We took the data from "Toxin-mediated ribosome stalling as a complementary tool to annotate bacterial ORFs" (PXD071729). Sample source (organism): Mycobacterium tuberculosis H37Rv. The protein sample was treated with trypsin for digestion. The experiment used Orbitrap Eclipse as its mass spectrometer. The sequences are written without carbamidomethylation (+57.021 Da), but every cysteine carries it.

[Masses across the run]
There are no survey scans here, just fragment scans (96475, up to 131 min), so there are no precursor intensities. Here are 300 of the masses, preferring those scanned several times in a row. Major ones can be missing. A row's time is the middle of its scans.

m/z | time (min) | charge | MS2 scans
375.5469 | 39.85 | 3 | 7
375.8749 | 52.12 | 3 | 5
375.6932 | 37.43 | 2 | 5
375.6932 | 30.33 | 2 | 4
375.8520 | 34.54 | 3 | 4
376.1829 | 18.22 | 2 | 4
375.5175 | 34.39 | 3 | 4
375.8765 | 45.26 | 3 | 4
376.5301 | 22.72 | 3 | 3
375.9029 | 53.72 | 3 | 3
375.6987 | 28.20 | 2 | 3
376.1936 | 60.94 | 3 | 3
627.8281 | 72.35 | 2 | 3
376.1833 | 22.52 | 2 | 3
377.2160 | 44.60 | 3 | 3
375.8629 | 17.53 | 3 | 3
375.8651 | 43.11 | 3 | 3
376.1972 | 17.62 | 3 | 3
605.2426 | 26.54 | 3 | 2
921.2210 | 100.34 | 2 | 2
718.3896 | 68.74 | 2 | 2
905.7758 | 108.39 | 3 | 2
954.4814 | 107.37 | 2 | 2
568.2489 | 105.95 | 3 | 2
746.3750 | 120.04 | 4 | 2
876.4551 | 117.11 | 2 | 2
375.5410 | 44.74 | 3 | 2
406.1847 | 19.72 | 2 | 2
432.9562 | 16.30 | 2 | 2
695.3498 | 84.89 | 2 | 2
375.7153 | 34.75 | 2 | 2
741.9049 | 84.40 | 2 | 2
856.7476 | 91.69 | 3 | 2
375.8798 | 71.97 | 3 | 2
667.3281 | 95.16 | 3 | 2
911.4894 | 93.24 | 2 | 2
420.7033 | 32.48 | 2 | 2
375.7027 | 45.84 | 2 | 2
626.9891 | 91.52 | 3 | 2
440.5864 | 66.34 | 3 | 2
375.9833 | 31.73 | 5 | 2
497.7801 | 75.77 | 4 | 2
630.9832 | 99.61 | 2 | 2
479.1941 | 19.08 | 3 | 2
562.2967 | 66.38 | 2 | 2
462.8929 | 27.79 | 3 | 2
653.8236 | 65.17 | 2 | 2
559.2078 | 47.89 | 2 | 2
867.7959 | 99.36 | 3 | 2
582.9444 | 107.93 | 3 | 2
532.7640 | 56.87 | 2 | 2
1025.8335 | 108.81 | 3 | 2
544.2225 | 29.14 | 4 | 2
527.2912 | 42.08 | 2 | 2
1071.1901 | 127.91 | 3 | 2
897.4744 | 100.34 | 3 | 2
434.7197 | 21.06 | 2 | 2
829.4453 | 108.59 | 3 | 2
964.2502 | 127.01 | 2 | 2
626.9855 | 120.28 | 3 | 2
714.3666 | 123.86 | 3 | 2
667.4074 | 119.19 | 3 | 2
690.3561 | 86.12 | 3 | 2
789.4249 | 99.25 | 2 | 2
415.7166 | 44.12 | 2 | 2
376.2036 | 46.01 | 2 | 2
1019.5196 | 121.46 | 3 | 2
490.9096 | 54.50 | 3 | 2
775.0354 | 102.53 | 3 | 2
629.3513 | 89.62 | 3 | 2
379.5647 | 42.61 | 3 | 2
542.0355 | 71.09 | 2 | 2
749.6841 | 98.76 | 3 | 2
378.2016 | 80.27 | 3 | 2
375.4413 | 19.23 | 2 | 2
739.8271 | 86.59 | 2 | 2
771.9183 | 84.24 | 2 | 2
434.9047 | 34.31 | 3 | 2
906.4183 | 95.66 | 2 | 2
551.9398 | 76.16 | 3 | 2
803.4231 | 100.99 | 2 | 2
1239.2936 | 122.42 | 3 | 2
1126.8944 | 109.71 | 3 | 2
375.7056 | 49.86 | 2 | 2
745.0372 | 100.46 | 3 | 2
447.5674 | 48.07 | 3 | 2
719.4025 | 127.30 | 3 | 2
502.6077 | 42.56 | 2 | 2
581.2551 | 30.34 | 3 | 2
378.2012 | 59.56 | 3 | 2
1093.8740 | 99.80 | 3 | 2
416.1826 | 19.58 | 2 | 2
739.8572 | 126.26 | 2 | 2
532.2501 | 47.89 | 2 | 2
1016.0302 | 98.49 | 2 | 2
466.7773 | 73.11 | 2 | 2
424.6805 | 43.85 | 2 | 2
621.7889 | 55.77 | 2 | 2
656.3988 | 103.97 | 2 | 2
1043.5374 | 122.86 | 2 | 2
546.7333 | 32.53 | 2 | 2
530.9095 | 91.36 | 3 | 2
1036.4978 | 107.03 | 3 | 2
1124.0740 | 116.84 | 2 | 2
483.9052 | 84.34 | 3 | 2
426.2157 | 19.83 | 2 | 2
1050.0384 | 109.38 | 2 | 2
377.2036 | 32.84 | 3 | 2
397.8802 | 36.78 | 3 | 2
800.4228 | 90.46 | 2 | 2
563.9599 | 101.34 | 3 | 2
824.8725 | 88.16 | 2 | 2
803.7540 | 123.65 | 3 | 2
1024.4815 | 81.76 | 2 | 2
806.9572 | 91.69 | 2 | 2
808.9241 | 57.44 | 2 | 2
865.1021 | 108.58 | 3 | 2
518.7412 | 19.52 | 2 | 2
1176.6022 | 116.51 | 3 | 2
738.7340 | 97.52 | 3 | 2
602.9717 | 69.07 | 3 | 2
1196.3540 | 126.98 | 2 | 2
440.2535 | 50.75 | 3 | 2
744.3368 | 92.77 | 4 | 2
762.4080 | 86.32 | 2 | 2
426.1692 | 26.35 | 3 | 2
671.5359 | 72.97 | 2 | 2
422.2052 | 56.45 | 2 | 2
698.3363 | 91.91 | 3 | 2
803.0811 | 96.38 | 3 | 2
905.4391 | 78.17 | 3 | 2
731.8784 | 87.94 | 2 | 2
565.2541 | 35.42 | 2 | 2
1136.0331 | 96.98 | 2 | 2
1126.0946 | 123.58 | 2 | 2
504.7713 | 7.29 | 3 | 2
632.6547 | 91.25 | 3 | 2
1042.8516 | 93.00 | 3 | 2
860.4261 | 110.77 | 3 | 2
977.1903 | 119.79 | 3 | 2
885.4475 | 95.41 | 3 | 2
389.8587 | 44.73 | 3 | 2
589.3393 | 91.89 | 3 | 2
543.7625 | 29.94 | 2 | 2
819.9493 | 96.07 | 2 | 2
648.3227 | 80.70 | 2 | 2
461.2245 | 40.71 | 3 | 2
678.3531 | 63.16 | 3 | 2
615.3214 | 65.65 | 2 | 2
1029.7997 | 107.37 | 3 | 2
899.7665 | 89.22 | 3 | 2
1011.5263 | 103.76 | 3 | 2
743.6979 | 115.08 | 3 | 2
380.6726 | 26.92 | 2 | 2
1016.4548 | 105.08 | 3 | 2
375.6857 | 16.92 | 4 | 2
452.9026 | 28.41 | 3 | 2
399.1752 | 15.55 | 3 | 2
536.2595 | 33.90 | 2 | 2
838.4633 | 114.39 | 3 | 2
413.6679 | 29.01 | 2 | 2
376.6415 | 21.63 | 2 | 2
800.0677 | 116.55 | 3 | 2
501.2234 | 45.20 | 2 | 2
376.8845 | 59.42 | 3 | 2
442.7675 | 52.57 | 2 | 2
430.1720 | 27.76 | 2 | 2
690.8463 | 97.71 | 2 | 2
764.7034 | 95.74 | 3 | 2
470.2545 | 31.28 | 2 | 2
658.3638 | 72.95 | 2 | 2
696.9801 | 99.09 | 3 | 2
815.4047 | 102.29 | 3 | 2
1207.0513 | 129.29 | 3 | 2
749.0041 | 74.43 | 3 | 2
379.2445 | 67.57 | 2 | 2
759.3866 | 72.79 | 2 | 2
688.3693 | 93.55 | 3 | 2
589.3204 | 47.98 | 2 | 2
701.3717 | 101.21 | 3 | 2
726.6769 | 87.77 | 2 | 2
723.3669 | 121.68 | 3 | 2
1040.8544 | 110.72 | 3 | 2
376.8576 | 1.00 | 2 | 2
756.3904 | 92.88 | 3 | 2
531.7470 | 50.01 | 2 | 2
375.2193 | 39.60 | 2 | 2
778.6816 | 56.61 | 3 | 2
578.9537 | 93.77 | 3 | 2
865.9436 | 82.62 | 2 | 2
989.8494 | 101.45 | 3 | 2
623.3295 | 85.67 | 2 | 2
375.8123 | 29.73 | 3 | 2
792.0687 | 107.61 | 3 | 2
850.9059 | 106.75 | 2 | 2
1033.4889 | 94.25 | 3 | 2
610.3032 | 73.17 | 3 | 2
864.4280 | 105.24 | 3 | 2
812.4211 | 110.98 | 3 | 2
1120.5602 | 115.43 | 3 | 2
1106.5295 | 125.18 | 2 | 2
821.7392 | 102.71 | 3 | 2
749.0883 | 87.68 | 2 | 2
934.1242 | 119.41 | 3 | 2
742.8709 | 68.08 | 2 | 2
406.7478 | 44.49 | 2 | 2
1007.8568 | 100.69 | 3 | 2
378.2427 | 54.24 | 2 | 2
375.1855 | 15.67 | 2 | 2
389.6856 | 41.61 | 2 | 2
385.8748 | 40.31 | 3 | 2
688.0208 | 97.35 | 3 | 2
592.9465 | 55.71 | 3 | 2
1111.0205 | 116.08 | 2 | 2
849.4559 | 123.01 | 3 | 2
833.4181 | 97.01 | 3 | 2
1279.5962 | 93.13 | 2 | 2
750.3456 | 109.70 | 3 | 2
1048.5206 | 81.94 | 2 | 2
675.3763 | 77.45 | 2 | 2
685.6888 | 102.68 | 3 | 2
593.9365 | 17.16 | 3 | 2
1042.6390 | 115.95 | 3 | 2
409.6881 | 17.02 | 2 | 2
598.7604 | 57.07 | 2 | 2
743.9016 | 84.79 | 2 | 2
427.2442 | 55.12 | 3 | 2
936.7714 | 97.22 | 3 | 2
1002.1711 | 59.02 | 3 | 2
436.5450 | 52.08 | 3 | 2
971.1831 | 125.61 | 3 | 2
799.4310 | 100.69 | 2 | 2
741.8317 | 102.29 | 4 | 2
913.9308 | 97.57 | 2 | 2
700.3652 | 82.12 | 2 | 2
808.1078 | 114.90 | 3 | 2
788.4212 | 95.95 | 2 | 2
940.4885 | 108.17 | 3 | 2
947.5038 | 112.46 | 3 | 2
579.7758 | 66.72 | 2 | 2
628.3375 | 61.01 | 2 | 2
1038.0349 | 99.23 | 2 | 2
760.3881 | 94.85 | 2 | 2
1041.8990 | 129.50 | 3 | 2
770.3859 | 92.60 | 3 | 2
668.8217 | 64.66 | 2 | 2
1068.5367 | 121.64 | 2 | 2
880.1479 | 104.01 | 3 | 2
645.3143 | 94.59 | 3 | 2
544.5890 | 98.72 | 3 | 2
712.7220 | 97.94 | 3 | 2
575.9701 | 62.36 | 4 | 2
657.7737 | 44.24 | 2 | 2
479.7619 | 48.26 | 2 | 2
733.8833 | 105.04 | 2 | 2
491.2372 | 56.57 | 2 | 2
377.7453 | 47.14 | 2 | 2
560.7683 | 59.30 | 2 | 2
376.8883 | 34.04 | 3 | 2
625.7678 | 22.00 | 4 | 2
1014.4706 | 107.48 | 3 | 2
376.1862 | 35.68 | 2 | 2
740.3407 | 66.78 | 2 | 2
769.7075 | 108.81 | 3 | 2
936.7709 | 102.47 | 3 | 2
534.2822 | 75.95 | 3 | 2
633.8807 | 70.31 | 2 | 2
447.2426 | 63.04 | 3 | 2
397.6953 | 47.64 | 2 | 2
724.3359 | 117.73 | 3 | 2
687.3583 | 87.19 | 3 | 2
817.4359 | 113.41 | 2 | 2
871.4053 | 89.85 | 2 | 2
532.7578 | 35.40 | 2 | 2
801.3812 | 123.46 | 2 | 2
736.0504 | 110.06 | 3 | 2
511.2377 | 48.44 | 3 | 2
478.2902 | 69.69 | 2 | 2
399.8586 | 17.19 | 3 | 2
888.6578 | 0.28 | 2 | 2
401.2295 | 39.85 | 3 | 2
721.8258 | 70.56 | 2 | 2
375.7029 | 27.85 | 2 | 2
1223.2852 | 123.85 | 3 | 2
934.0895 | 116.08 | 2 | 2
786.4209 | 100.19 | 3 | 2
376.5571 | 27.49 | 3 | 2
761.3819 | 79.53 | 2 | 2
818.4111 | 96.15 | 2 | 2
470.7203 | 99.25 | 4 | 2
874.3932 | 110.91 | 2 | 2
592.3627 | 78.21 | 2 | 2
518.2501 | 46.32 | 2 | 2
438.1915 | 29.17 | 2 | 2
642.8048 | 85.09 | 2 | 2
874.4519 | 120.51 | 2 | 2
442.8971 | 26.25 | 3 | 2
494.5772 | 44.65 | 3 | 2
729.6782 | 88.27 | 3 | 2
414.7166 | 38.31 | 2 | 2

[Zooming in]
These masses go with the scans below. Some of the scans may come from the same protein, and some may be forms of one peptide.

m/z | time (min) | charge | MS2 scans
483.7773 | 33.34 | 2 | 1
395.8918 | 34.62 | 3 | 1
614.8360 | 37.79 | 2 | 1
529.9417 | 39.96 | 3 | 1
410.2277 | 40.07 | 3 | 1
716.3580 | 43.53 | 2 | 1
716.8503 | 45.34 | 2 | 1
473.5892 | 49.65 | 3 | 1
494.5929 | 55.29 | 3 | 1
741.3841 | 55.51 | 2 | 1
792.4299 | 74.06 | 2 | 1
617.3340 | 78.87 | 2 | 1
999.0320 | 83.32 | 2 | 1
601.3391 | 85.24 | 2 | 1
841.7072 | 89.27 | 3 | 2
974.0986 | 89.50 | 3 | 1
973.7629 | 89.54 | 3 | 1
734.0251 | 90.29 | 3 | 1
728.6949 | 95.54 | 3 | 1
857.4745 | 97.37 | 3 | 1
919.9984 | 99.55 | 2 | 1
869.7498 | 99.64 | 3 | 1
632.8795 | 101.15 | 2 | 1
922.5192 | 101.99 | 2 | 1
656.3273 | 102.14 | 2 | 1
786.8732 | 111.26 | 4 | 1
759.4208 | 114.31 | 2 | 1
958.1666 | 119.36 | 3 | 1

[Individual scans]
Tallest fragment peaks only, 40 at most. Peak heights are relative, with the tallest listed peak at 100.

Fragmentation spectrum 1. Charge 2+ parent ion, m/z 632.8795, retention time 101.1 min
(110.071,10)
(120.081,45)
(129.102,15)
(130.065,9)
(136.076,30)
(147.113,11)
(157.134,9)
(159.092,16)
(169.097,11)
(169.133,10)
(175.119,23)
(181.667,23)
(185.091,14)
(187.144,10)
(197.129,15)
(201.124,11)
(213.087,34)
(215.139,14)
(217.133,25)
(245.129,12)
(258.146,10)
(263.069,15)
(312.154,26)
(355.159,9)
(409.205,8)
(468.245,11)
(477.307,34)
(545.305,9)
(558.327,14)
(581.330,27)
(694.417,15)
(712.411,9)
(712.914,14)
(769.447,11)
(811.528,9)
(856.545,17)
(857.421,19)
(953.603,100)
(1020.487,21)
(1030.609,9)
Peptide: DPVPAADLLILK
Reliability: probable, 90%
Peak identities:
m/z 129.102: y1-H2O
m/z 147.113: y1
m/z 185.091: a2
m/z 213.087: b2
m/z 312.154: b3
m/z 355.159: int(PAAD)
m/z 409.205: b4
m/z 468.245: int(PAADL)
m/z 477.307: y9++
m/z 581.330: int(PAADLL)
m/z 856.545: y8
m/z 953.603: y9

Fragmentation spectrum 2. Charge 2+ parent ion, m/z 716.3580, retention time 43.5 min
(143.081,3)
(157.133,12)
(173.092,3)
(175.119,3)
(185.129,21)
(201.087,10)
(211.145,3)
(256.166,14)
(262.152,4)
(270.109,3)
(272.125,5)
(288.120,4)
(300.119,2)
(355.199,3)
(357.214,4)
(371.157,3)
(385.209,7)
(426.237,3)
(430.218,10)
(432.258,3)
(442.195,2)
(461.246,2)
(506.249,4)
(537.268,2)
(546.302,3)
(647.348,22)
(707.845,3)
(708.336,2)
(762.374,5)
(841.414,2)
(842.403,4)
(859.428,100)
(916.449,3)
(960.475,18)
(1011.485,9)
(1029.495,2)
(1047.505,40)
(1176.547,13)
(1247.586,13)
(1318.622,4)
Peptide: LAAESTPDTNGISR
Reliability: secure, 99%
Peak identities:
m/z 143.081: int(AA)
m/z 157.133: a2
m/z 173.092: int(AE-CO)
m/z 175.119: y1
m/z 185.129: b2
m/z 201.087: int(AE)
m/z 256.166: b3
m/z 262.152: y2
m/z 270.109: int(AES-H2O)
m/z 272.125: int(AAE)
m/z 288.120: int(AES)
m/z 357.214: a4
m/z 385.209: b4
m/z 430.218: y8++
m/z 432.258: y4
m/z 546.302: y5
m/z 647.348: y6
m/z 707.845: prec-NH3++
m/z 762.374: y7
m/z 841.414: y8-H2O
m/z 842.403: y8-NH3
m/z 859.428: y8
m/z 960.475: y9
m/z 1029.495: y10-H2O
m/z 1047.505: y10
m/z 1176.547: y11
m/z 1247.586: y12
m/z 1318.622: y13

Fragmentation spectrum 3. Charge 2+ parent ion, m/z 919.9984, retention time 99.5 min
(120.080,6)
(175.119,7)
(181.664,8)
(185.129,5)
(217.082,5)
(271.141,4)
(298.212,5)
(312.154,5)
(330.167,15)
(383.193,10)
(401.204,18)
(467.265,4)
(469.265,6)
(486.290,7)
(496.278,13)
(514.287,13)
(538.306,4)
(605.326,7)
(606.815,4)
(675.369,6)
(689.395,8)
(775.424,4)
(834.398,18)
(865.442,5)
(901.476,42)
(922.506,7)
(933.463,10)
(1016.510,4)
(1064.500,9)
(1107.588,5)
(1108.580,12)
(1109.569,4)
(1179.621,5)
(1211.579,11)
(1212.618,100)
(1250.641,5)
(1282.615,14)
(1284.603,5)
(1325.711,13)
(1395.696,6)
Peptide: SELALLPVDPDASAATLR
Reliability: secure, 99%
Peak identities:
m/z 175.119: y1
m/z 185.129: int(LA)
m/z 217.082: b2
m/z 298.212: int(LAL)
m/z 312.154: b3-H2O
m/z 330.167: b3
m/z 383.193: b4-H2O
m/z 401.204: b4
m/z 486.290: a5
m/z 496.278: b5-H2O
m/z 514.287: b5
m/z 606.815: y12++
m/z 689.395: y7
m/z 901.476: y9
m/z 1016.510: y10
m/z 1212.618: y12
m/z 1325.711: y13

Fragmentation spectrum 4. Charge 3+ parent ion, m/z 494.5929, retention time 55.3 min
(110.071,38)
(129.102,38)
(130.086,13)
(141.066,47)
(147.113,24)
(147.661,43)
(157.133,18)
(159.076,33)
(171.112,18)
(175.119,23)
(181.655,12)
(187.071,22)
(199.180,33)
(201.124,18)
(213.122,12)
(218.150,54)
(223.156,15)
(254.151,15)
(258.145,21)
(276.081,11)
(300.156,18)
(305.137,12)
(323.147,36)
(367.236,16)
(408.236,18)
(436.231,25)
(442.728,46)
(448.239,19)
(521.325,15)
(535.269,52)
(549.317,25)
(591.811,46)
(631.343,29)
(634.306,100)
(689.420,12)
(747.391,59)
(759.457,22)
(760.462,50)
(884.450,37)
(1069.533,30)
Peptide: ADLIGQHIGETEAK
Reliability: secure, 99%
Peak identities:
m/z 110.071: Imm-H
m/z 129.102: y1-H2O
m/z 130.086: y1-NH3
m/z 147.113: y1
m/z 159.076: a2
m/z 171.112: int(IG)
m/z 187.071: b2
m/z 201.124: y2-NH3
m/z 218.150: y2
m/z 300.156: b3
m/z 323.147: int(GQH)
m/z 436.231: int(IGQH)
m/z 442.728: y8++
m/z 448.239: y4
m/z 535.269: y10++
m/z 591.811: y11++
m/z 634.306: y6
m/z 747.391: y7
m/z 884.450: y8
m/z 1069.533: y10

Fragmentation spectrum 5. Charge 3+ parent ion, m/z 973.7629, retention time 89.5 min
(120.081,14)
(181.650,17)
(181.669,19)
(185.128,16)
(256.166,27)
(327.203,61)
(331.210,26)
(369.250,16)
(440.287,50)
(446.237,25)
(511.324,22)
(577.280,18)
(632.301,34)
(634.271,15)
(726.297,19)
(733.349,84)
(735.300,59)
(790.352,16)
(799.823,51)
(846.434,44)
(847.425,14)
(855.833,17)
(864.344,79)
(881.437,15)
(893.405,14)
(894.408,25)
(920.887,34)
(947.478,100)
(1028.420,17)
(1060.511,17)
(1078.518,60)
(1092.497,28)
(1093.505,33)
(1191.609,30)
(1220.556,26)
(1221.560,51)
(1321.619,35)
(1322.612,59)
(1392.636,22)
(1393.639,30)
Peptide: LDHSEHAGSGEFSDEELMTITADDVGR via the M+1 peak
Reliability: probable, 90%
Peak identities:
m/z 120.081: Imm-F
m/z 331.210: y3
m/z 446.237: y4
m/z 632.301: y6
m/z 634.271: b12++
m/z 726.297: b14-H2O++
m/z 733.349: y7
m/z 735.300: b14++
m/z 790.352: b7
m/z 799.823: b15++
m/z 846.434: y8
m/z 864.344: b16++
m/z 920.887: b17++
m/z 947.478: y9
m/z 1060.511: y10-H2O
m/z 1078.518: y10
m/z 1191.609: y11

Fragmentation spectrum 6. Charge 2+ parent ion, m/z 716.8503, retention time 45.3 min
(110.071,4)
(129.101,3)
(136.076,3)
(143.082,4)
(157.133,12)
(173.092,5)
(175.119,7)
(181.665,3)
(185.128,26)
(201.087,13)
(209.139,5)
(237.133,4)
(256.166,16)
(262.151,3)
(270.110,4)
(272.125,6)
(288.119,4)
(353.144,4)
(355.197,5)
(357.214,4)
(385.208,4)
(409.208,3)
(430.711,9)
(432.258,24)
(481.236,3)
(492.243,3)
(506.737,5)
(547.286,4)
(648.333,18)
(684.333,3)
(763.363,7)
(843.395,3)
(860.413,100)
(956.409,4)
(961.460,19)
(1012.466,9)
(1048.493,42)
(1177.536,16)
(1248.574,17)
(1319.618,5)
Against scan 2, this peptide measures about 0.98 Da heavier. The peaks in common include scan 2's b2, b3, b4, y1, y2 and y4. Shifted by that mass, divided by the ion's charge: scan 2's y5 to 547.286, y6 to 648.333, y7 to 763.363, y8 to 860.413, y8++ to 430.711.
Peptide: LAAESTPDTN[+0.9840]GISR
Reliability: secure, 99%
Peak identities:
m/z 143.082: int(AA)
m/z 157.133: a2
m/z 173.092: int(AE-CO)
m/z 175.119: y1
m/z 185.128: b2
m/z 201.087: int(AE)
m/z 256.166: b3
m/z 262.151: y2
m/z 270.110: int(AES-H2O)
m/z 272.125: int(AAE)
m/z 288.119: int(AES)
m/z 357.214: a4
m/z 385.208: b4
m/z 430.711: y8++
m/z 432.258: y4
m/z 481.236: y9++
m/z 547.286: y5
m/z 648.333: y6
m/z 763.363: y7
m/z 860.413: y8
m/z 961.460: y9
m/z 1048.493: y10
m/z 1177.536: y11
m/z 1248.574: y12
m/z 1319.618: y13

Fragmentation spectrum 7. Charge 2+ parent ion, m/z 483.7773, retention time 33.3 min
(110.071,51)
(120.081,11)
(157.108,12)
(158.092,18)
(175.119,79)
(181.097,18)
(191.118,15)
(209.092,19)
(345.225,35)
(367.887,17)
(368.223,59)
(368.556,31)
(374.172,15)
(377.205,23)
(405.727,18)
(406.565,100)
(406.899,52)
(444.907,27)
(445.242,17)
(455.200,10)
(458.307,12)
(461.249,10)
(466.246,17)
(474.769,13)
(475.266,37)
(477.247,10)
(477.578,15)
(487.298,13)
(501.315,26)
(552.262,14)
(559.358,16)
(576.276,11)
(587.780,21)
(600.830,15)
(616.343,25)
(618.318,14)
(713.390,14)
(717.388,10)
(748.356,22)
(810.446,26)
Peptide: RPPDLAAAR
Reliability: secure, 99%
Peak identities:
m/z 157.108: y1-H2O
m/z 158.092: y1-NH3
m/z 175.119: y1
m/z 405.727: y8++
m/z 466.246: b4
m/z 474.769: prec-H2O++
m/z 475.266: prec-NH3++
m/z 501.315: y5
m/z 616.343: y6
m/z 713.390: y7
m/z 810.446: y8

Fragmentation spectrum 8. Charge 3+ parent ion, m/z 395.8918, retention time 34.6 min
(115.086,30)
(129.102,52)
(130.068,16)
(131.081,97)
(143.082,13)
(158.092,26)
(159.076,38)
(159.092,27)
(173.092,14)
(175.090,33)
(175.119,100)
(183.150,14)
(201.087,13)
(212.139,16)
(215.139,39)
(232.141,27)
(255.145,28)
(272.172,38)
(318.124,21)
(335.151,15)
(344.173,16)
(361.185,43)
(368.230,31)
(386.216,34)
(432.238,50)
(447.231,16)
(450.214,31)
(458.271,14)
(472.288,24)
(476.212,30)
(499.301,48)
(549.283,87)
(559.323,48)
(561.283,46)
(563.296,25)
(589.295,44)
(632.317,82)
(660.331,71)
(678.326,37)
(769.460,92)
Peptide: KVALTPESGAGR
Reliability: favoured, 70%
Lower-ranked matches: something unlisted - outside chance, 30%
Peak identities:
m/z 158.092: y1-NH3
m/z 175.119: y1
m/z 232.141: y2
m/z 447.231: y5
Likely also present: MALDEGR, 2+, precursor 396.19. Ions: y3 361.185, y4 476.212, y5 589.295, y6 660.331

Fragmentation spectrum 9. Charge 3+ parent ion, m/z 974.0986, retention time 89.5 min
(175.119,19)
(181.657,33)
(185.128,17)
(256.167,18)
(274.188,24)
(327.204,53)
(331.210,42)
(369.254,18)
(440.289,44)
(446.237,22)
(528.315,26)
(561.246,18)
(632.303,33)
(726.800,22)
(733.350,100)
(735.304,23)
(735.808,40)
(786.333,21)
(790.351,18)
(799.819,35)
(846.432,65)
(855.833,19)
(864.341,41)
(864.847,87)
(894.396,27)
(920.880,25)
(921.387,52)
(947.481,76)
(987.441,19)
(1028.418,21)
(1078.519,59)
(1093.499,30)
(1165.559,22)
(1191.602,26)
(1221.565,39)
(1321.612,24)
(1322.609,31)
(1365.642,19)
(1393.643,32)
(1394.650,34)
Peptide: LDHSEHAGSGEFSDEELMTITADDVGR via the M+2 peak
Reliability: probable, 90%
Peak identities:
m/z 175.119: y1
m/z 331.210: y3
m/z 446.237: y4
m/z 632.303: y6
m/z 733.350: y7
m/z 735.304: b14++
m/z 735.808: b14++ 13C
m/z 790.351: b7
m/z 799.819: b15++
m/z 846.432: y8
m/z 864.341: b16++
m/z 864.847: b16++ 13C
m/z 920.880: b17++
m/z 921.387: b17++ 13C
m/z 947.481: y9
m/z 1078.519: y10
m/z 1191.602: y11

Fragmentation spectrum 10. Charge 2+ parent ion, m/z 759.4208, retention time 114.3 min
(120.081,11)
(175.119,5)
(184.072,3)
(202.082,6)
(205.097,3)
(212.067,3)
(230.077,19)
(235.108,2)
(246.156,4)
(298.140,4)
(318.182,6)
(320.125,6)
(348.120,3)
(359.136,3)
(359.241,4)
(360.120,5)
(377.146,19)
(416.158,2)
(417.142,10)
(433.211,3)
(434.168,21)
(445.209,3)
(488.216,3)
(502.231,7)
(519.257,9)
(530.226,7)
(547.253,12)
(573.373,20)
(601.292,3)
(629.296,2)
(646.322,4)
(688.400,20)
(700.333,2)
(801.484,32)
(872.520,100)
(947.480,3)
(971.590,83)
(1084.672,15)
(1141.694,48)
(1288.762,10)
Peptide: NDFGLVAIDTLLAR
Reliability: secure, 99%
Peak identities:
m/z 120.081: Imm-F
m/z 175.119: y1
m/z 202.082: a2
m/z 205.097: int(FG)
m/z 212.067: b2-H2O
m/z 230.077: b2
m/z 246.156: y2
m/z 318.182: int(FGL)
m/z 320.125: int(DFG)
m/z 359.136: b3-H2O
m/z 359.241: y3
m/z 360.120: b3-NH3
m/z 377.146: b3
m/z 416.158: b4-H2O
m/z 417.142: b4-NH3
m/z 433.211: int(DFGL)
m/z 434.168: b4
m/z 519.257: a5
m/z 530.226: b5-NH3
m/z 547.253: b5
m/z 573.373: y5
m/z 629.296: b6-NH3
m/z 646.322: b6
m/z 688.400: y6
m/z 700.333: b7-NH3
m/z 801.484: y7
m/z 872.520: y8
m/z 971.590: y9
m/z 1084.672: y10
m/z 1141.694: y11
m/z 1288.762: y12

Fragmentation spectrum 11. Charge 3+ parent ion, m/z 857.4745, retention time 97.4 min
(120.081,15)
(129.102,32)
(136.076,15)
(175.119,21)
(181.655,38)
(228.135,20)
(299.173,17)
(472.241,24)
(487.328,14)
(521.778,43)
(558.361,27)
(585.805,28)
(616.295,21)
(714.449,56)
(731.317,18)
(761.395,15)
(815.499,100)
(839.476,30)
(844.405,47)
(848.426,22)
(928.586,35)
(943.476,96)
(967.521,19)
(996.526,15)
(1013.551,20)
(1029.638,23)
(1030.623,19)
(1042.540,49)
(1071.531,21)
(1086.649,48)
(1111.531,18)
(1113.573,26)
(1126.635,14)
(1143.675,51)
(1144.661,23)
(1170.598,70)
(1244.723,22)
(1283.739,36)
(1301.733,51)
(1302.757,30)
Peptide: DTDGKVDIVVAGVGTGGTITGVAQVIK
Reliability: secure, 99%
Peak identities:
m/z 129.102: y1-H2O
m/z 228.135: int(QV)
m/z 299.173: int(VAQ)
m/z 472.241: b9++
m/z 487.328: y4
m/z 521.778: b10++
m/z 558.361: y5
m/z 585.805: b12++
m/z 616.295: b6
m/z 714.449: y7
m/z 731.317: b7
m/z 815.499: y8
m/z 844.405: b8
m/z 928.586: y9
m/z 943.476: b9
m/z 1029.638: y10
m/z 1042.540: b10
m/z 1086.649: y11
m/z 1113.573: b11
m/z 1126.635: y12-NH3
m/z 1143.675: y12
m/z 1170.598: b12
m/z 1244.723: y13
m/z 1283.739: y14-H2O
m/z 1301.733: y14

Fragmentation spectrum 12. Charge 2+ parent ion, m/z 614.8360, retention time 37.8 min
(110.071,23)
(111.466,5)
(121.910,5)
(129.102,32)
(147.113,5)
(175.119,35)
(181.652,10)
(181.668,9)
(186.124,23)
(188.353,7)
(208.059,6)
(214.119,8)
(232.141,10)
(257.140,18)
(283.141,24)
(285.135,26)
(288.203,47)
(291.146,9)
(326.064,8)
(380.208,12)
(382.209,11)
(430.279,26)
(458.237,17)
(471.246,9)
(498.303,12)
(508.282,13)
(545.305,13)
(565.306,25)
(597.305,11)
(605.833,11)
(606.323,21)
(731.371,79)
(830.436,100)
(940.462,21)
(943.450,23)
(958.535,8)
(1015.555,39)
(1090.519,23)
Peptide: VNGKVDADVVGR
Reliability: secure, 99%
Peak identities:
m/z 175.119: y1
m/z 186.124: a2
m/z 214.119: b2
m/z 232.141: y2
m/z 382.209: b4-NH3
m/z 430.279: y4
m/z 498.303: b5
m/z 508.282: y10++
m/z 545.305: y5
m/z 565.306: y11++
m/z 605.833: prec-H2O++
m/z 606.323: prec-NH3++
m/z 731.371: y7
m/z 830.436: y8
m/z 958.535: y9
m/z 1015.555: y10

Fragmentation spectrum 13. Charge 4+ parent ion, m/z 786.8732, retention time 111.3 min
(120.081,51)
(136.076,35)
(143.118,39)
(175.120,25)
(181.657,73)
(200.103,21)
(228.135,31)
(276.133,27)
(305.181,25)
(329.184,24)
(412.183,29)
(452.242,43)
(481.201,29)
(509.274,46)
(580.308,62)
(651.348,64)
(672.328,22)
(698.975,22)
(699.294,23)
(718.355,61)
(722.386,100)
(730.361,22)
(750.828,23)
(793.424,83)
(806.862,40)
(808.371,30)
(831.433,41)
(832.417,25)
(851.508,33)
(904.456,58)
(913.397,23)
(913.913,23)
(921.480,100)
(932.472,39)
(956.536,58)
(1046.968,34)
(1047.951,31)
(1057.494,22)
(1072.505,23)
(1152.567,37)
Peptide: not identified

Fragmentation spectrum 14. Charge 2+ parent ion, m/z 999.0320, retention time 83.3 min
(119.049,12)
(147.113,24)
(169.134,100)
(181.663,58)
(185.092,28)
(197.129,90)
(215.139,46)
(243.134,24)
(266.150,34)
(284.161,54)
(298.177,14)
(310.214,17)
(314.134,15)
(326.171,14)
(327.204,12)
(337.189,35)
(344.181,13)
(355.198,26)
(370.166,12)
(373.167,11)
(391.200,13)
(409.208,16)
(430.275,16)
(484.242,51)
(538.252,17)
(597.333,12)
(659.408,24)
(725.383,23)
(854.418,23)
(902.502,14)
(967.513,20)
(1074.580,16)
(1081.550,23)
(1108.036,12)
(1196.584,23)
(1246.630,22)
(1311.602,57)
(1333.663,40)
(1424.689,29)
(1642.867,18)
Peptide: PVSAPVLSGDTANEGTQLIK
Reliability: probable, 90%
Peak identities:
m/z 147.113: y1
m/z 169.134: a2
m/z 197.129: b2
m/z 266.150: b3-H2O
m/z 284.161: b3
m/z 310.214: int(PVL)
m/z 327.204: a4
m/z 337.189: b4-H2O
m/z 355.198: b4
m/z 659.408: y6
m/z 902.502: y8
m/z 1074.580: y10
m/z 1246.630: y12
m/z 1333.663: y13
m/z 1642.867: y16

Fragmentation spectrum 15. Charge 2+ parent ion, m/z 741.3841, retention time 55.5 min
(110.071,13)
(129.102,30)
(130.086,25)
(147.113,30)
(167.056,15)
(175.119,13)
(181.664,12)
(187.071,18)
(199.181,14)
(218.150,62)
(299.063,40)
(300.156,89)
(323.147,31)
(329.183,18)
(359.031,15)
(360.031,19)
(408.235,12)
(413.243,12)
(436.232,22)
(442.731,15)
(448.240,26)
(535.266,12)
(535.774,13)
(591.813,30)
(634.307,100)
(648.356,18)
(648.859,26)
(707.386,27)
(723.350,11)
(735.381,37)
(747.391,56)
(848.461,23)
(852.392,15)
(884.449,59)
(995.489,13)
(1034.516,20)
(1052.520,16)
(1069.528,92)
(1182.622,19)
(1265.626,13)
Same neutral mass as scan 4, at another charge and at about the same time. Shared peaks include scan 4's y4, y6, y7, y8, y8++, y10, y10++ and y11++.
Peptide: ADLIGQHIGETEAK
Reliability: secure, 99%
Peak identities:
m/z 110.071: Imm-H
m/z 129.102: y1-H2O
m/z 130.086: y1-NH3
m/z 147.113: y1
m/z 187.071: b2
m/z 218.150: y2
m/z 300.156: b3
m/z 323.147: int(GQH)
m/z 329.183: y3-H2O
m/z 413.243: b4
m/z 436.232: int(IGQH)
m/z 442.731: y8++
m/z 448.240: y4
m/z 535.266: y10++
m/z 591.813: y11++
m/z 634.307: y6
m/z 648.356: y12++
m/z 648.859: y12++ 13C
m/z 707.386: a7
m/z 735.381: b7
m/z 747.391: y7
m/z 848.461: b8
m/z 884.449: y8
m/z 995.489: y9-NH3
m/z 1034.516: b10
m/z 1052.520: y10-NH3
m/z 1069.528: y10
m/z 1182.622: y11

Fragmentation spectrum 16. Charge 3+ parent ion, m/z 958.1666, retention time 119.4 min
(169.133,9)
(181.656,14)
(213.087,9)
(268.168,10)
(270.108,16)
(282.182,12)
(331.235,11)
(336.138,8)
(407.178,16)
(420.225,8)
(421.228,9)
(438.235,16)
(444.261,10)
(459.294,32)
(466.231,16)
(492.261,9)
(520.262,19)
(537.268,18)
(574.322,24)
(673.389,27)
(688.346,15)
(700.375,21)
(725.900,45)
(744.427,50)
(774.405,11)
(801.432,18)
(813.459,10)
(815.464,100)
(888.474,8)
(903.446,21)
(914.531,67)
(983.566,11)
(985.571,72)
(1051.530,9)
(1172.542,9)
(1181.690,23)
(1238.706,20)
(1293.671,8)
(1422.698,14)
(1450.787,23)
Peptide: LGMFAPALSYLEEPDGPVAVAAVDGALAK
Reliability: secure, 99%
Peak identities:
m/z 213.087: int(PD)
m/z 268.168: int(PVA)
m/z 270.108: int(PDG)
m/z 282.182: int(PAL)
m/z 331.235: y3
m/z 336.138: int(GMF)
m/z 407.178: int(GMFA)
m/z 459.294: y5
m/z 466.231: int(PDGPV)
m/z 520.262: b5
m/z 537.268: int(PDGPVA)
m/z 574.322: y6
m/z 673.389: y7
m/z 688.346: b7
m/z 725.900: y16++
m/z 744.427: y8
m/z 801.432: b8
m/z 815.464: y9
m/z 888.474: b9
m/z 914.531: y10
m/z 985.571: y11
m/z 1051.530: b10
m/z 1181.690: y13
m/z 1238.706: y14
m/z 1422.698: b13
m/z 1450.787: y16

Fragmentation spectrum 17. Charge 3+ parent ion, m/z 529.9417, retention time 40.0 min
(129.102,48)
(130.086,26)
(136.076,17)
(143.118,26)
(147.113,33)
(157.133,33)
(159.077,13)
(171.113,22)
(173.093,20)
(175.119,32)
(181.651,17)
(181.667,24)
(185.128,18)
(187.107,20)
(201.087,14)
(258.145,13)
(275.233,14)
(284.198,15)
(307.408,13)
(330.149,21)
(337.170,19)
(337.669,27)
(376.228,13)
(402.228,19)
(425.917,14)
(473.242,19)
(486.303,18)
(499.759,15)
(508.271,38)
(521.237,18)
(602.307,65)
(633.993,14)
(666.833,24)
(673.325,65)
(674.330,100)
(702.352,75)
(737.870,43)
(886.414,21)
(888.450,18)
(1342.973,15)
Compared with scan 2, this peptide measures about 156.10 Da heavier. Shared peaks include that scan's b2 and y1. Shifted by that mass, divided by the ion's charge: scan 2's y8++ to 508.271 (y9++ here).
Peptide: LAAESTPDTNGISRR
Reliability: secure, 99%
Peak identities:
m/z 157.133: a2
m/z 175.119: y1
m/z 185.128: b2
m/z 258.145: int(GIS)
m/z 402.228: y7++
m/z 499.759: y9-NH3++
m/z 508.271: y9++
m/z 602.307: y11++
m/z 666.833: y12++
m/z 702.352: y13++
m/z 737.870: y14++
m/z 886.414: b9

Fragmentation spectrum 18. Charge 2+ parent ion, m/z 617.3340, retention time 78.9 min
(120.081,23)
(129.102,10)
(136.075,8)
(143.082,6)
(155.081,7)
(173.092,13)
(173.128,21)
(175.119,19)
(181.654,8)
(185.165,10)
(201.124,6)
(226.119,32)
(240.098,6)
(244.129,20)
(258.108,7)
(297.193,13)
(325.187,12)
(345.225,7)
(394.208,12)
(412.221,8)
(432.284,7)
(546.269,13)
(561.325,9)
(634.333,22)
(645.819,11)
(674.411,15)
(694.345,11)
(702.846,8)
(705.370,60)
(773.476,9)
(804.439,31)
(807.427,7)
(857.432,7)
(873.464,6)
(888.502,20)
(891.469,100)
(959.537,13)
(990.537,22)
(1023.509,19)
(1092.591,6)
Peptide: AATVSVAAW[+31.9898]GIR
Reliability: probable, 90%
Peak identities:
m/z 143.082: b2
m/z 155.081: int(AT-H2O)
m/z 173.092: int(AT)
m/z 173.128: int(TV-CO)
m/z 175.119: y1
m/z 201.124: int(TV)
m/z 226.119: b3-H2O
m/z 244.129: b3
m/z 325.187: b4-H2O
m/z 345.225: y3
m/z 394.208: y7-NH3++
m/z 412.221: b5-H2O
m/z 546.269: y4-NH3
m/z 634.333: y5
m/z 705.370: y6
m/z 804.439: y7
m/z 873.464: y8-H2O
m/z 891.469: y8
m/z 990.537: y9

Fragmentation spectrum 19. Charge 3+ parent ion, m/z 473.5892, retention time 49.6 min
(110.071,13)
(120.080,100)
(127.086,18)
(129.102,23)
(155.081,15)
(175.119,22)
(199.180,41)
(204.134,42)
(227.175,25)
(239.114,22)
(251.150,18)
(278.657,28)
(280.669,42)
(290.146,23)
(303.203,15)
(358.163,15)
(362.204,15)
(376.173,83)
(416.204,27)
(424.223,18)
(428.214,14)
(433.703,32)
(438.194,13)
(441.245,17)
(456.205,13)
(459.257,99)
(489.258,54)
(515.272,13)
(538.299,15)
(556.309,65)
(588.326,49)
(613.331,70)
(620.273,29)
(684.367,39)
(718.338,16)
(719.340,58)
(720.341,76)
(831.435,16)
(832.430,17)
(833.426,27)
Peptide: THHLVFAGPPGTGK
Reliability: secure, 99%
Peak identities:
m/z 110.071: Imm-H
m/z 120.080: Imm-F
m/z 127.086: int(GP-CO)
m/z 129.102: y1-H2O
m/z 155.081: int(GP)
m/z 204.134: y2
m/z 239.114: b2
m/z 251.150: int(HL)
m/z 278.657: y6++
m/z 358.163: b3-H2O
m/z 362.204: y4
m/z 376.173: b3
m/z 441.245: y5-H2O
m/z 459.257: y5
m/z 489.258: b4
m/z 538.299: y6-H2O
m/z 556.309: y6
m/z 588.326: b5
m/z 613.331: y7
m/z 684.367: y8
m/z 831.435: y9

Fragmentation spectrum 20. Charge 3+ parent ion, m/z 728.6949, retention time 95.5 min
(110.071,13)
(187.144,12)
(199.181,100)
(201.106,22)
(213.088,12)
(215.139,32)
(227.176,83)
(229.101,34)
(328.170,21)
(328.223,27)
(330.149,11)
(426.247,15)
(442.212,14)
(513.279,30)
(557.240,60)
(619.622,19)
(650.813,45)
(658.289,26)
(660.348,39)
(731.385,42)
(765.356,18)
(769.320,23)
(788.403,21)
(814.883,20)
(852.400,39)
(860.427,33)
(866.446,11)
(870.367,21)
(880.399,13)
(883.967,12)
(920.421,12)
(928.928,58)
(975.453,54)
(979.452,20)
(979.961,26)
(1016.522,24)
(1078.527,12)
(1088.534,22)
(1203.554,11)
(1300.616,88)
Peptide: LLTPMVNDPDLDEAFSHAAK
Reliability: secure, 99%
Peak identities:
m/z 110.071: Imm-H
m/z 187.144: int(LT-CO)
m/z 199.181: a2
m/z 201.106: int(PM-CO)
m/z 213.088: int(DP)
m/z 215.139: int(LT)
m/z 227.176: b2
m/z 229.101: int(PM)
m/z 328.170: int(PMV)
m/z 328.223: b3
m/z 330.149: int(TPM)
m/z 426.247: y4
m/z 442.212: int(PMVN)
m/z 513.279: y5
m/z 557.240: int(PMVND)
m/z 619.622: y17+++
m/z 650.813: y12++
m/z 660.348: y6
m/z 731.385: y7
m/z 814.883: y15++
m/z 860.427: y8
m/z 866.446: b8-H2O
m/z 880.399: y16++
m/z 920.421: y17-NH3++
m/z 928.928: y17++
m/z 975.453: y9
m/z 979.452: y18++
m/z 979.961: y18++ 13C
m/z 1078.527: b10-H2O
m/z 1088.534: y10
m/z 1203.554: y11
m/z 1300.616: y12

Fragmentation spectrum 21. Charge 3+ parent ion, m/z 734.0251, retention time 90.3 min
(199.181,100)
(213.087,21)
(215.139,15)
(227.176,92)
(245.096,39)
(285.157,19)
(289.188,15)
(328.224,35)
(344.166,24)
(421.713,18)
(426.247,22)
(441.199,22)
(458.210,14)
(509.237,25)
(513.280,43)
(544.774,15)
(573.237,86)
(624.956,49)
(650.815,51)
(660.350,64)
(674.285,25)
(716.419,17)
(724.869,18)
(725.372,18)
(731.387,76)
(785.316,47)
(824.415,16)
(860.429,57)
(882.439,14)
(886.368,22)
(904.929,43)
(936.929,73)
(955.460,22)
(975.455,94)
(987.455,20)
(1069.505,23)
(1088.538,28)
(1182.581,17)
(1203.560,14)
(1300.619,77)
Relative to scan 20, the neutral mass is about 15.99 Da heavier. The peaks in common include that scan's y6, y7, y8, y9, y10, y11, y12 and y12++. Shifted by that mass, divided by the ion's charge: that scan's y17++ to 936.929, y17+++ to 624.956, y18++ to 987.455.
Peptide: LLTPM[+15.9949]VNDPDLDEAFSHAAK
Reliability: secure, 99%
Peak identities:
m/z 199.181: a2
m/z 213.087: int(DP)
m/z 215.139: int(LT)
m/z 227.176: b2
m/z 245.096: int(PM[+15.9949])
m/z 289.188: y3
m/z 328.224: b3
m/z 344.166: int(PM[+15.9949]V)
m/z 421.713: y8-H2O++
m/z 426.247: y4
m/z 441.199: int(DPDL)
m/z 458.210: int(PM[+15.9949]VN)
m/z 513.280: y5
m/z 544.774: y10++
m/z 573.237: int(PM[+15.9949]VND)
m/z 624.956: y17+++
m/z 650.815: y12++
m/z 660.350: y6
m/z 731.387: y7
m/z 860.429: y8
m/z 882.439: b8-H2O
m/z 904.929: y17-CH4SO++
m/z 936.929: y17++
m/z 975.455: y9
m/z 987.455: y18++
m/z 1088.538: y10
m/z 1203.560: y11
m/z 1300.619: y12

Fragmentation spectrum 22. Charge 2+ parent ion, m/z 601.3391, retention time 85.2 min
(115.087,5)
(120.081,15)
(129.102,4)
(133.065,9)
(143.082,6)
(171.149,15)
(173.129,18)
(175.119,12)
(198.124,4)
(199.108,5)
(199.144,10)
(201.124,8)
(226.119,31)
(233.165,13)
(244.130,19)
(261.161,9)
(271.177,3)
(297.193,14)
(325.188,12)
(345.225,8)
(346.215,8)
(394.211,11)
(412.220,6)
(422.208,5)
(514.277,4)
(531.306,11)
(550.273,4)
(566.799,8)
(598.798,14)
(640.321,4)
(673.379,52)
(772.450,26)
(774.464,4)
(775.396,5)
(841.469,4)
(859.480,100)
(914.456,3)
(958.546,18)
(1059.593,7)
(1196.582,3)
Against scan 18, this peptide measures about 31.99 Da lighter. The peaks in common include that scan's b2, b3, y1 and y3. Moved by the same mass: scan 18's y6 to 673.379, y7 to 772.450, y8 to 859.480, y9 to 958.546.
Peptide: AATVSVAAWGIR
Reliability: secure, 99%
Peak identities:
m/z 115.087: a2
m/z 143.082: b2
m/z 173.129: int(TV-CO)
m/z 175.119: y1
m/z 201.124: int(TV)
m/z 226.119: b3-H2O
m/z 244.130: b3
m/z 271.177: y2-NH3
m/z 325.188: b4-H2O
m/z 345.225: y3
m/z 412.220: b5-H2O
m/z 514.277: y4-NH3
m/z 531.306: y4
m/z 673.379: y6
m/z 772.450: y7
m/z 841.469: y8-H2O
m/z 859.480: y8
m/z 958.546: y9
m/z 1059.593: y10
Likely also present: VVFLFPGQGAQHVGM[+15.9949]AK, 3+, precursor 601.32. Ions: b2 199.144, b3 346.215, y4 422.208, y9 914.456, y12 1196.582

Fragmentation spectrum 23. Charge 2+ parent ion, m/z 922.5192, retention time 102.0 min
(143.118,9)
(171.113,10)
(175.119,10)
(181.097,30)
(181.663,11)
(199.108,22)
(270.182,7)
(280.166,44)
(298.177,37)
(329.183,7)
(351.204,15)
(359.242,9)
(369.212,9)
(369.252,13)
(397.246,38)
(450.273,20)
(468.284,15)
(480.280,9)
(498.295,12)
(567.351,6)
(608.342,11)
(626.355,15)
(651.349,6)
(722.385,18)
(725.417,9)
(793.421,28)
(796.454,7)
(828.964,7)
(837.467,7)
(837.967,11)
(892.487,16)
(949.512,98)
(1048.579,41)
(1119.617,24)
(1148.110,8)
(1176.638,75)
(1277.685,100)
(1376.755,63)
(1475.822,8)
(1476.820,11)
Peptide: AVPTVVTGAVGVAAYEALR
Reliability: secure, 99%
Peak identities:
m/z 143.118: a2
m/z 171.113: b2
m/z 175.119: y1
m/z 181.097: int(PT-H2O)
m/z 199.108: int(PT)
m/z 280.166: int(VPT-H2O)
m/z 298.177: int(VPT)
m/z 329.183: int(VTGA)
m/z 351.204: b4-H2O
m/z 359.242: y3
m/z 369.212: b4
m/z 397.246: int(VPTV)
m/z 450.273: b5-H2O
m/z 468.284: b5
m/z 498.295: int(PTVVT)
m/z 567.351: b6
m/z 651.349: y5
m/z 722.385: y6
m/z 725.417: b8
m/z 793.421: y7
m/z 796.454: b9
m/z 837.467: y17++
m/z 837.967: y17++ 13C
m/z 892.487: y8
m/z 949.512: y9
m/z 1048.579: y10
m/z 1119.617: y11
m/z 1176.638: y12
m/z 1277.685: y13
m/z 1376.755: y14
m/z 1475.822: y15
m/z 1476.820: y15 13C

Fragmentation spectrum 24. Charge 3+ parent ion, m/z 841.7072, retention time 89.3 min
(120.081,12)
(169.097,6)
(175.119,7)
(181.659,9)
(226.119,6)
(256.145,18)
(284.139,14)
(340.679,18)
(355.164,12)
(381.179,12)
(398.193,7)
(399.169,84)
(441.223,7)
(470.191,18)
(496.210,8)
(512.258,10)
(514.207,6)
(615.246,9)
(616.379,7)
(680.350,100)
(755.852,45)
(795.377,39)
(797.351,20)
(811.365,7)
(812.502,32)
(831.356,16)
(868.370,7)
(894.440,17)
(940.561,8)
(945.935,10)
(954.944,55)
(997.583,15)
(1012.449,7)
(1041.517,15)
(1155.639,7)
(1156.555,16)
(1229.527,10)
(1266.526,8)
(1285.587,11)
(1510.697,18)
Peptide: TDPWDPATEPGAEDFVDPAAHER
Reliability: secure, 99%
Peak identities:
m/z 120.081: Imm-F
m/z 169.097: int(PA)
m/z 175.119: y1
m/z 226.119: int(PGA)
m/z 256.145: int(PW-CO)
m/z 284.139: int(PW)
m/z 340.679: y6++
m/z 355.164: int(EPGA)
m/z 398.193: y7++
m/z 399.169: int(DPW)
m/z 441.223: y3
m/z 470.191: int(PGAED)
m/z 512.258: y4
m/z 615.246: b5
m/z 680.350: y6
m/z 755.852: y14++
m/z 795.377: y7
m/z 811.365: y15-H2O++
m/z 894.440: y8
m/z 945.935: y18-H2O++
m/z 954.944: y18++
m/z 1012.449: y19++
m/z 1041.517: y9
m/z 1156.555: y10
m/z 1285.587: y11
m/z 1510.697: y14
Likely also present: GADM[+15.9949]VFVTAGEGGGTGTGGAPVVASIAR, 3+, precursor 841.08. Ions: y6 616.379, y8 812.502, y10 940.561, y11 997.583

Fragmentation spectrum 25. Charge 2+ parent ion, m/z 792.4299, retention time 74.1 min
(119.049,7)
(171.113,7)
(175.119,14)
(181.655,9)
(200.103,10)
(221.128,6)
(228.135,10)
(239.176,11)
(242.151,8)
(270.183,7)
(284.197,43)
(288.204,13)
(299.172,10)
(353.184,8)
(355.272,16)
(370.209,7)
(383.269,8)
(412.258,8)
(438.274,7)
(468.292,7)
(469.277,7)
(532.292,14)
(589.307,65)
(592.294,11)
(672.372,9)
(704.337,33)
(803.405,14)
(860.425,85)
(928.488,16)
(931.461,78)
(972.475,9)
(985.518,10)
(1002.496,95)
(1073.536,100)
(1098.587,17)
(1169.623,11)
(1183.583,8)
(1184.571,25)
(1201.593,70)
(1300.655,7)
Peptide: LGLVQAAAGVDGSNVGR
Reliability: secure, 99%
Peak identities:
m/z 171.113: b2
m/z 175.119: y1
m/z 200.103: int(QA)
m/z 228.135: int(VQ)
m/z 270.183: int(GLV)
m/z 284.197: b3
m/z 299.172: int(VQA)
m/z 355.272: a4
m/z 370.209: int(VQAA)
m/z 383.269: b4
m/z 412.258: int(LVQA)
m/z 532.292: y5
m/z 589.307: y6
m/z 592.294: y13-H2O++
m/z 704.337: y7
m/z 803.405: y8
m/z 860.425: y9
m/z 931.461: y10
m/z 1002.496: y11
m/z 1073.536: y12
m/z 1183.583: y13-H2O
m/z 1184.571: y13-NH3
m/z 1201.593: y13
m/z 1300.655: y14

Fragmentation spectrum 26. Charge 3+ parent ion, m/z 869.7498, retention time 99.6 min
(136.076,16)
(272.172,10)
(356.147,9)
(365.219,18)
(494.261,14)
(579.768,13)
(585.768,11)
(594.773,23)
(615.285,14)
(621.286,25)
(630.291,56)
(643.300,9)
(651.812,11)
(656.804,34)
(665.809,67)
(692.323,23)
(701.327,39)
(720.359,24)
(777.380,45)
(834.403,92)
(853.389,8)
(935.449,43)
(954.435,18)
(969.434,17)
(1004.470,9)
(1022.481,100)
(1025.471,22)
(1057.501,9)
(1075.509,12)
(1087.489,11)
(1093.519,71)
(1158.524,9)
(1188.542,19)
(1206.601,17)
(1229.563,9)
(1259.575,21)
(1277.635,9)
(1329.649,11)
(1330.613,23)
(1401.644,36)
Peptide: ATGPDDFHLAYAAALASTGGPEEFAK
Reliability: secure, 99%
Peak identities:
m/z 136.076: Imm-Y
m/z 356.147: int(PEE)
m/z 365.219: y3
m/z 494.261: y4
m/z 585.768: b11-H2O++
m/z 594.773: b11++
m/z 621.286: b12-H2O++
m/z 630.291: b12++
m/z 656.804: b13-H2O++
m/z 665.809: b13++
m/z 692.323: b14-H2O++
m/z 701.327: b14++
m/z 720.359: y6
m/z 777.380: y7
m/z 834.403: y8
m/z 935.449: y9
m/z 954.435: b9
m/z 1004.470: y10-H2O
m/z 1022.481: y10
m/z 1025.471: b10
m/z 1057.501: b22++
m/z 1075.509: y11-H2O
m/z 1093.519: y11
m/z 1188.542: b11
m/z 1206.601: y12
m/z 1259.575: b12
m/z 1277.635: y13
m/z 1330.613: b13
m/z 1401.644: b14

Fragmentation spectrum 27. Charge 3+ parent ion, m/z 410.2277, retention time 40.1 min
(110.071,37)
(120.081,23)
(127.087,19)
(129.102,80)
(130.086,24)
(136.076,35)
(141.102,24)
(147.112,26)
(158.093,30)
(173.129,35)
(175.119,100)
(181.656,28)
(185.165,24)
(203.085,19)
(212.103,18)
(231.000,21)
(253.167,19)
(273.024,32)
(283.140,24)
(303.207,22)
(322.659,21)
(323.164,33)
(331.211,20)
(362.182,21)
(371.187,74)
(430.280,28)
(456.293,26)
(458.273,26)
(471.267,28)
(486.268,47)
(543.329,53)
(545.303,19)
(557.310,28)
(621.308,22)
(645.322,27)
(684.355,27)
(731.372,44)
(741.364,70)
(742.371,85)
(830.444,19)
Same neutral mass as scan 12, in a different charge state, but 2 min later. Recurring here: that scan's y1, y4, y5, y7 and y8.
Peptide: VNGKVDADVVGR
Reliability: secure, 99%
Peak identities:
m/z 158.093: y1-NH3
m/z 175.119: y1
m/z 331.211: y3
m/z 430.280: y4
m/z 471.267: y9-NH3++
m/z 545.303: y5
m/z 731.372: y7
m/z 830.444: y8

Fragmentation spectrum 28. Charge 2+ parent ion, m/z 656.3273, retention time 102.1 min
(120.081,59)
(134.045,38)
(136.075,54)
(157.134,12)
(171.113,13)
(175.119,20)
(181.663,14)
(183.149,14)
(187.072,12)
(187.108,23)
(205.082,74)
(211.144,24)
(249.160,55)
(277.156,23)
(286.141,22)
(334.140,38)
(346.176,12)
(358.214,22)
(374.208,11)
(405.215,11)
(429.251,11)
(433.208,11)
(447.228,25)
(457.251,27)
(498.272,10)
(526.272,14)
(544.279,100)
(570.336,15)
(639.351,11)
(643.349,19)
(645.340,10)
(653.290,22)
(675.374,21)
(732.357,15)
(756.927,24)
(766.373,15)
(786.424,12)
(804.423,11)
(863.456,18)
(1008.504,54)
Peptide: YLSTPLFADVAD
Reliability: probable, 90%
Peak identities:
m/z 120.081: Imm-F
m/z 134.045: y1
m/z 136.075: Imm-Y
m/z 171.113: int(VA)
m/z 183.149: int(PL-CO)
m/z 187.072: y2-H2O
m/z 205.082: y2
m/z 211.144: int(PL)
m/z 249.160: a2
m/z 277.156: b2
m/z 286.141: y3-H2O
m/z 334.140: int(FAD)
m/z 346.176: b3-H2O
m/z 358.214: int(PLF)
m/z 429.251: int(PLFA)
m/z 433.208: int(FADV)
m/z 447.228: b4-H2O
m/z 544.279: b5-H2O
m/z 643.349: int(PLFADV)
m/z 675.374: b6
m/z 732.357: y7-H2O
m/z 804.423: b7-H2O
m/z 1008.504: b9

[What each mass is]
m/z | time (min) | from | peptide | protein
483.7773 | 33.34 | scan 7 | RPPDLAAAR | eccA3
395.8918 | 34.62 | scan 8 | KVALTPESGAGR (uncertain) | emrB, if the peptide is right
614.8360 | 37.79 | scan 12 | VNGKVDADVVGR | eccA3
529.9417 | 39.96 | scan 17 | LAAESTPDTNGISRR | eccA3
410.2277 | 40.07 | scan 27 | VNGKVDADVVGR | eccA3
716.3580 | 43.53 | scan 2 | LAAESTPDTNGISR | eccA3
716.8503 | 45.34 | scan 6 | LAAESTPDTN[+0.9840]GISR | eccA3
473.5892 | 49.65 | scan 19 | THHLVFAGPPGTGK | eccA3
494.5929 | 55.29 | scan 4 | ADLIGQHIGETEAK | eccA3
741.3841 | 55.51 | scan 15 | ADLIGQHIGETEAK | eccA3
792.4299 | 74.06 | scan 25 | LGLVQAAAGVDGSNVGR | fbiB
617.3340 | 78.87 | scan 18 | AATVSVAAW[+31.9898]GIR | Rv0968
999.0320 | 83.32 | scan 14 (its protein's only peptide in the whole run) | PVSAPVLSGDTANEGTQLIK | sigH (rests on one peptide)
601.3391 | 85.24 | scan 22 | AATVSVAAWGIR | Rv0968
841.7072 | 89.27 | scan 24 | TDPWDPATEPGAEDFVDPAAHER | eccA3
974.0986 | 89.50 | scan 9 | LDHSEHAGSGEFSDEELMTITADDVGR via the M+2 peak | eccA3
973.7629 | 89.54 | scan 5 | LDHSEHAGSGEFSDEELMTITADDVGR via the M+1 peak | eccA3
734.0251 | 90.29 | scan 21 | LLTPM[+15.9949]VNDPDLDEAFSHAAK | eccA3
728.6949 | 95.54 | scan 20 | LLTPMVNDPDLDEAFSHAAK | eccA3
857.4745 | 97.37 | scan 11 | DTDGKVDIVVAGVGTGGTITGVAQVIK | cysK1
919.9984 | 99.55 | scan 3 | SELALLPVDPDASAATLR | fbiB
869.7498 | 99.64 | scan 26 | ATGPDDFHLAYAAALASTGGPEEFAK | eccA3
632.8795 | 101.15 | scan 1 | DPVPAADLLILK | fbiB
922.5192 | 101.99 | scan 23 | AVPTVVTGAVGVAAYEALR | Rv0968
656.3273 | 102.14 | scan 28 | YLSTPLFADVAD | cysK1
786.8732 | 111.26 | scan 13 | no label | -
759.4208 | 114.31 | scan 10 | NDFGLVAIDTLLAR | eccA3
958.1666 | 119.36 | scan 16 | LGMFAPALSYLEEPDGPVAVAAVDGALAK | eccA3

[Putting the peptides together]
- Scans 1, 3 and 25: 3 peptides of Bifunctional F420 biosynthesis protein FbiB (fbiB, P9WP79). These scans cover residues 99-133 and 437-448 of its 448 residues.
- Scans 2, 4, 5, 6, 7, 9, 10, 12, 15, 16, 17, 19, 20, 21, 24, 26 and 27: 12 peptides of ESX-3 secretion system protein EccA3 (eccA3, P9WPI3). These scans cover residues 29-40, 57-65, 134-159, 197-216, 226-254, 307-329, 378-391, 419-432, 460-473, 550-564 and 590-616 of its 631 residues.
- Scans 11 and 28: 2 peptides of O-acetylserine sulfhydrylase (cysK1, P9WP55). These scans cover residues 165-191 and 299-310 of its 310 residues.
- Scans 18, 22 and 23: 2 peptides of Uncharacterized protein Rv0968 (Rv0968, P9WKL9). These scans cover residues 10-28 and 38-49 of its 98 residues.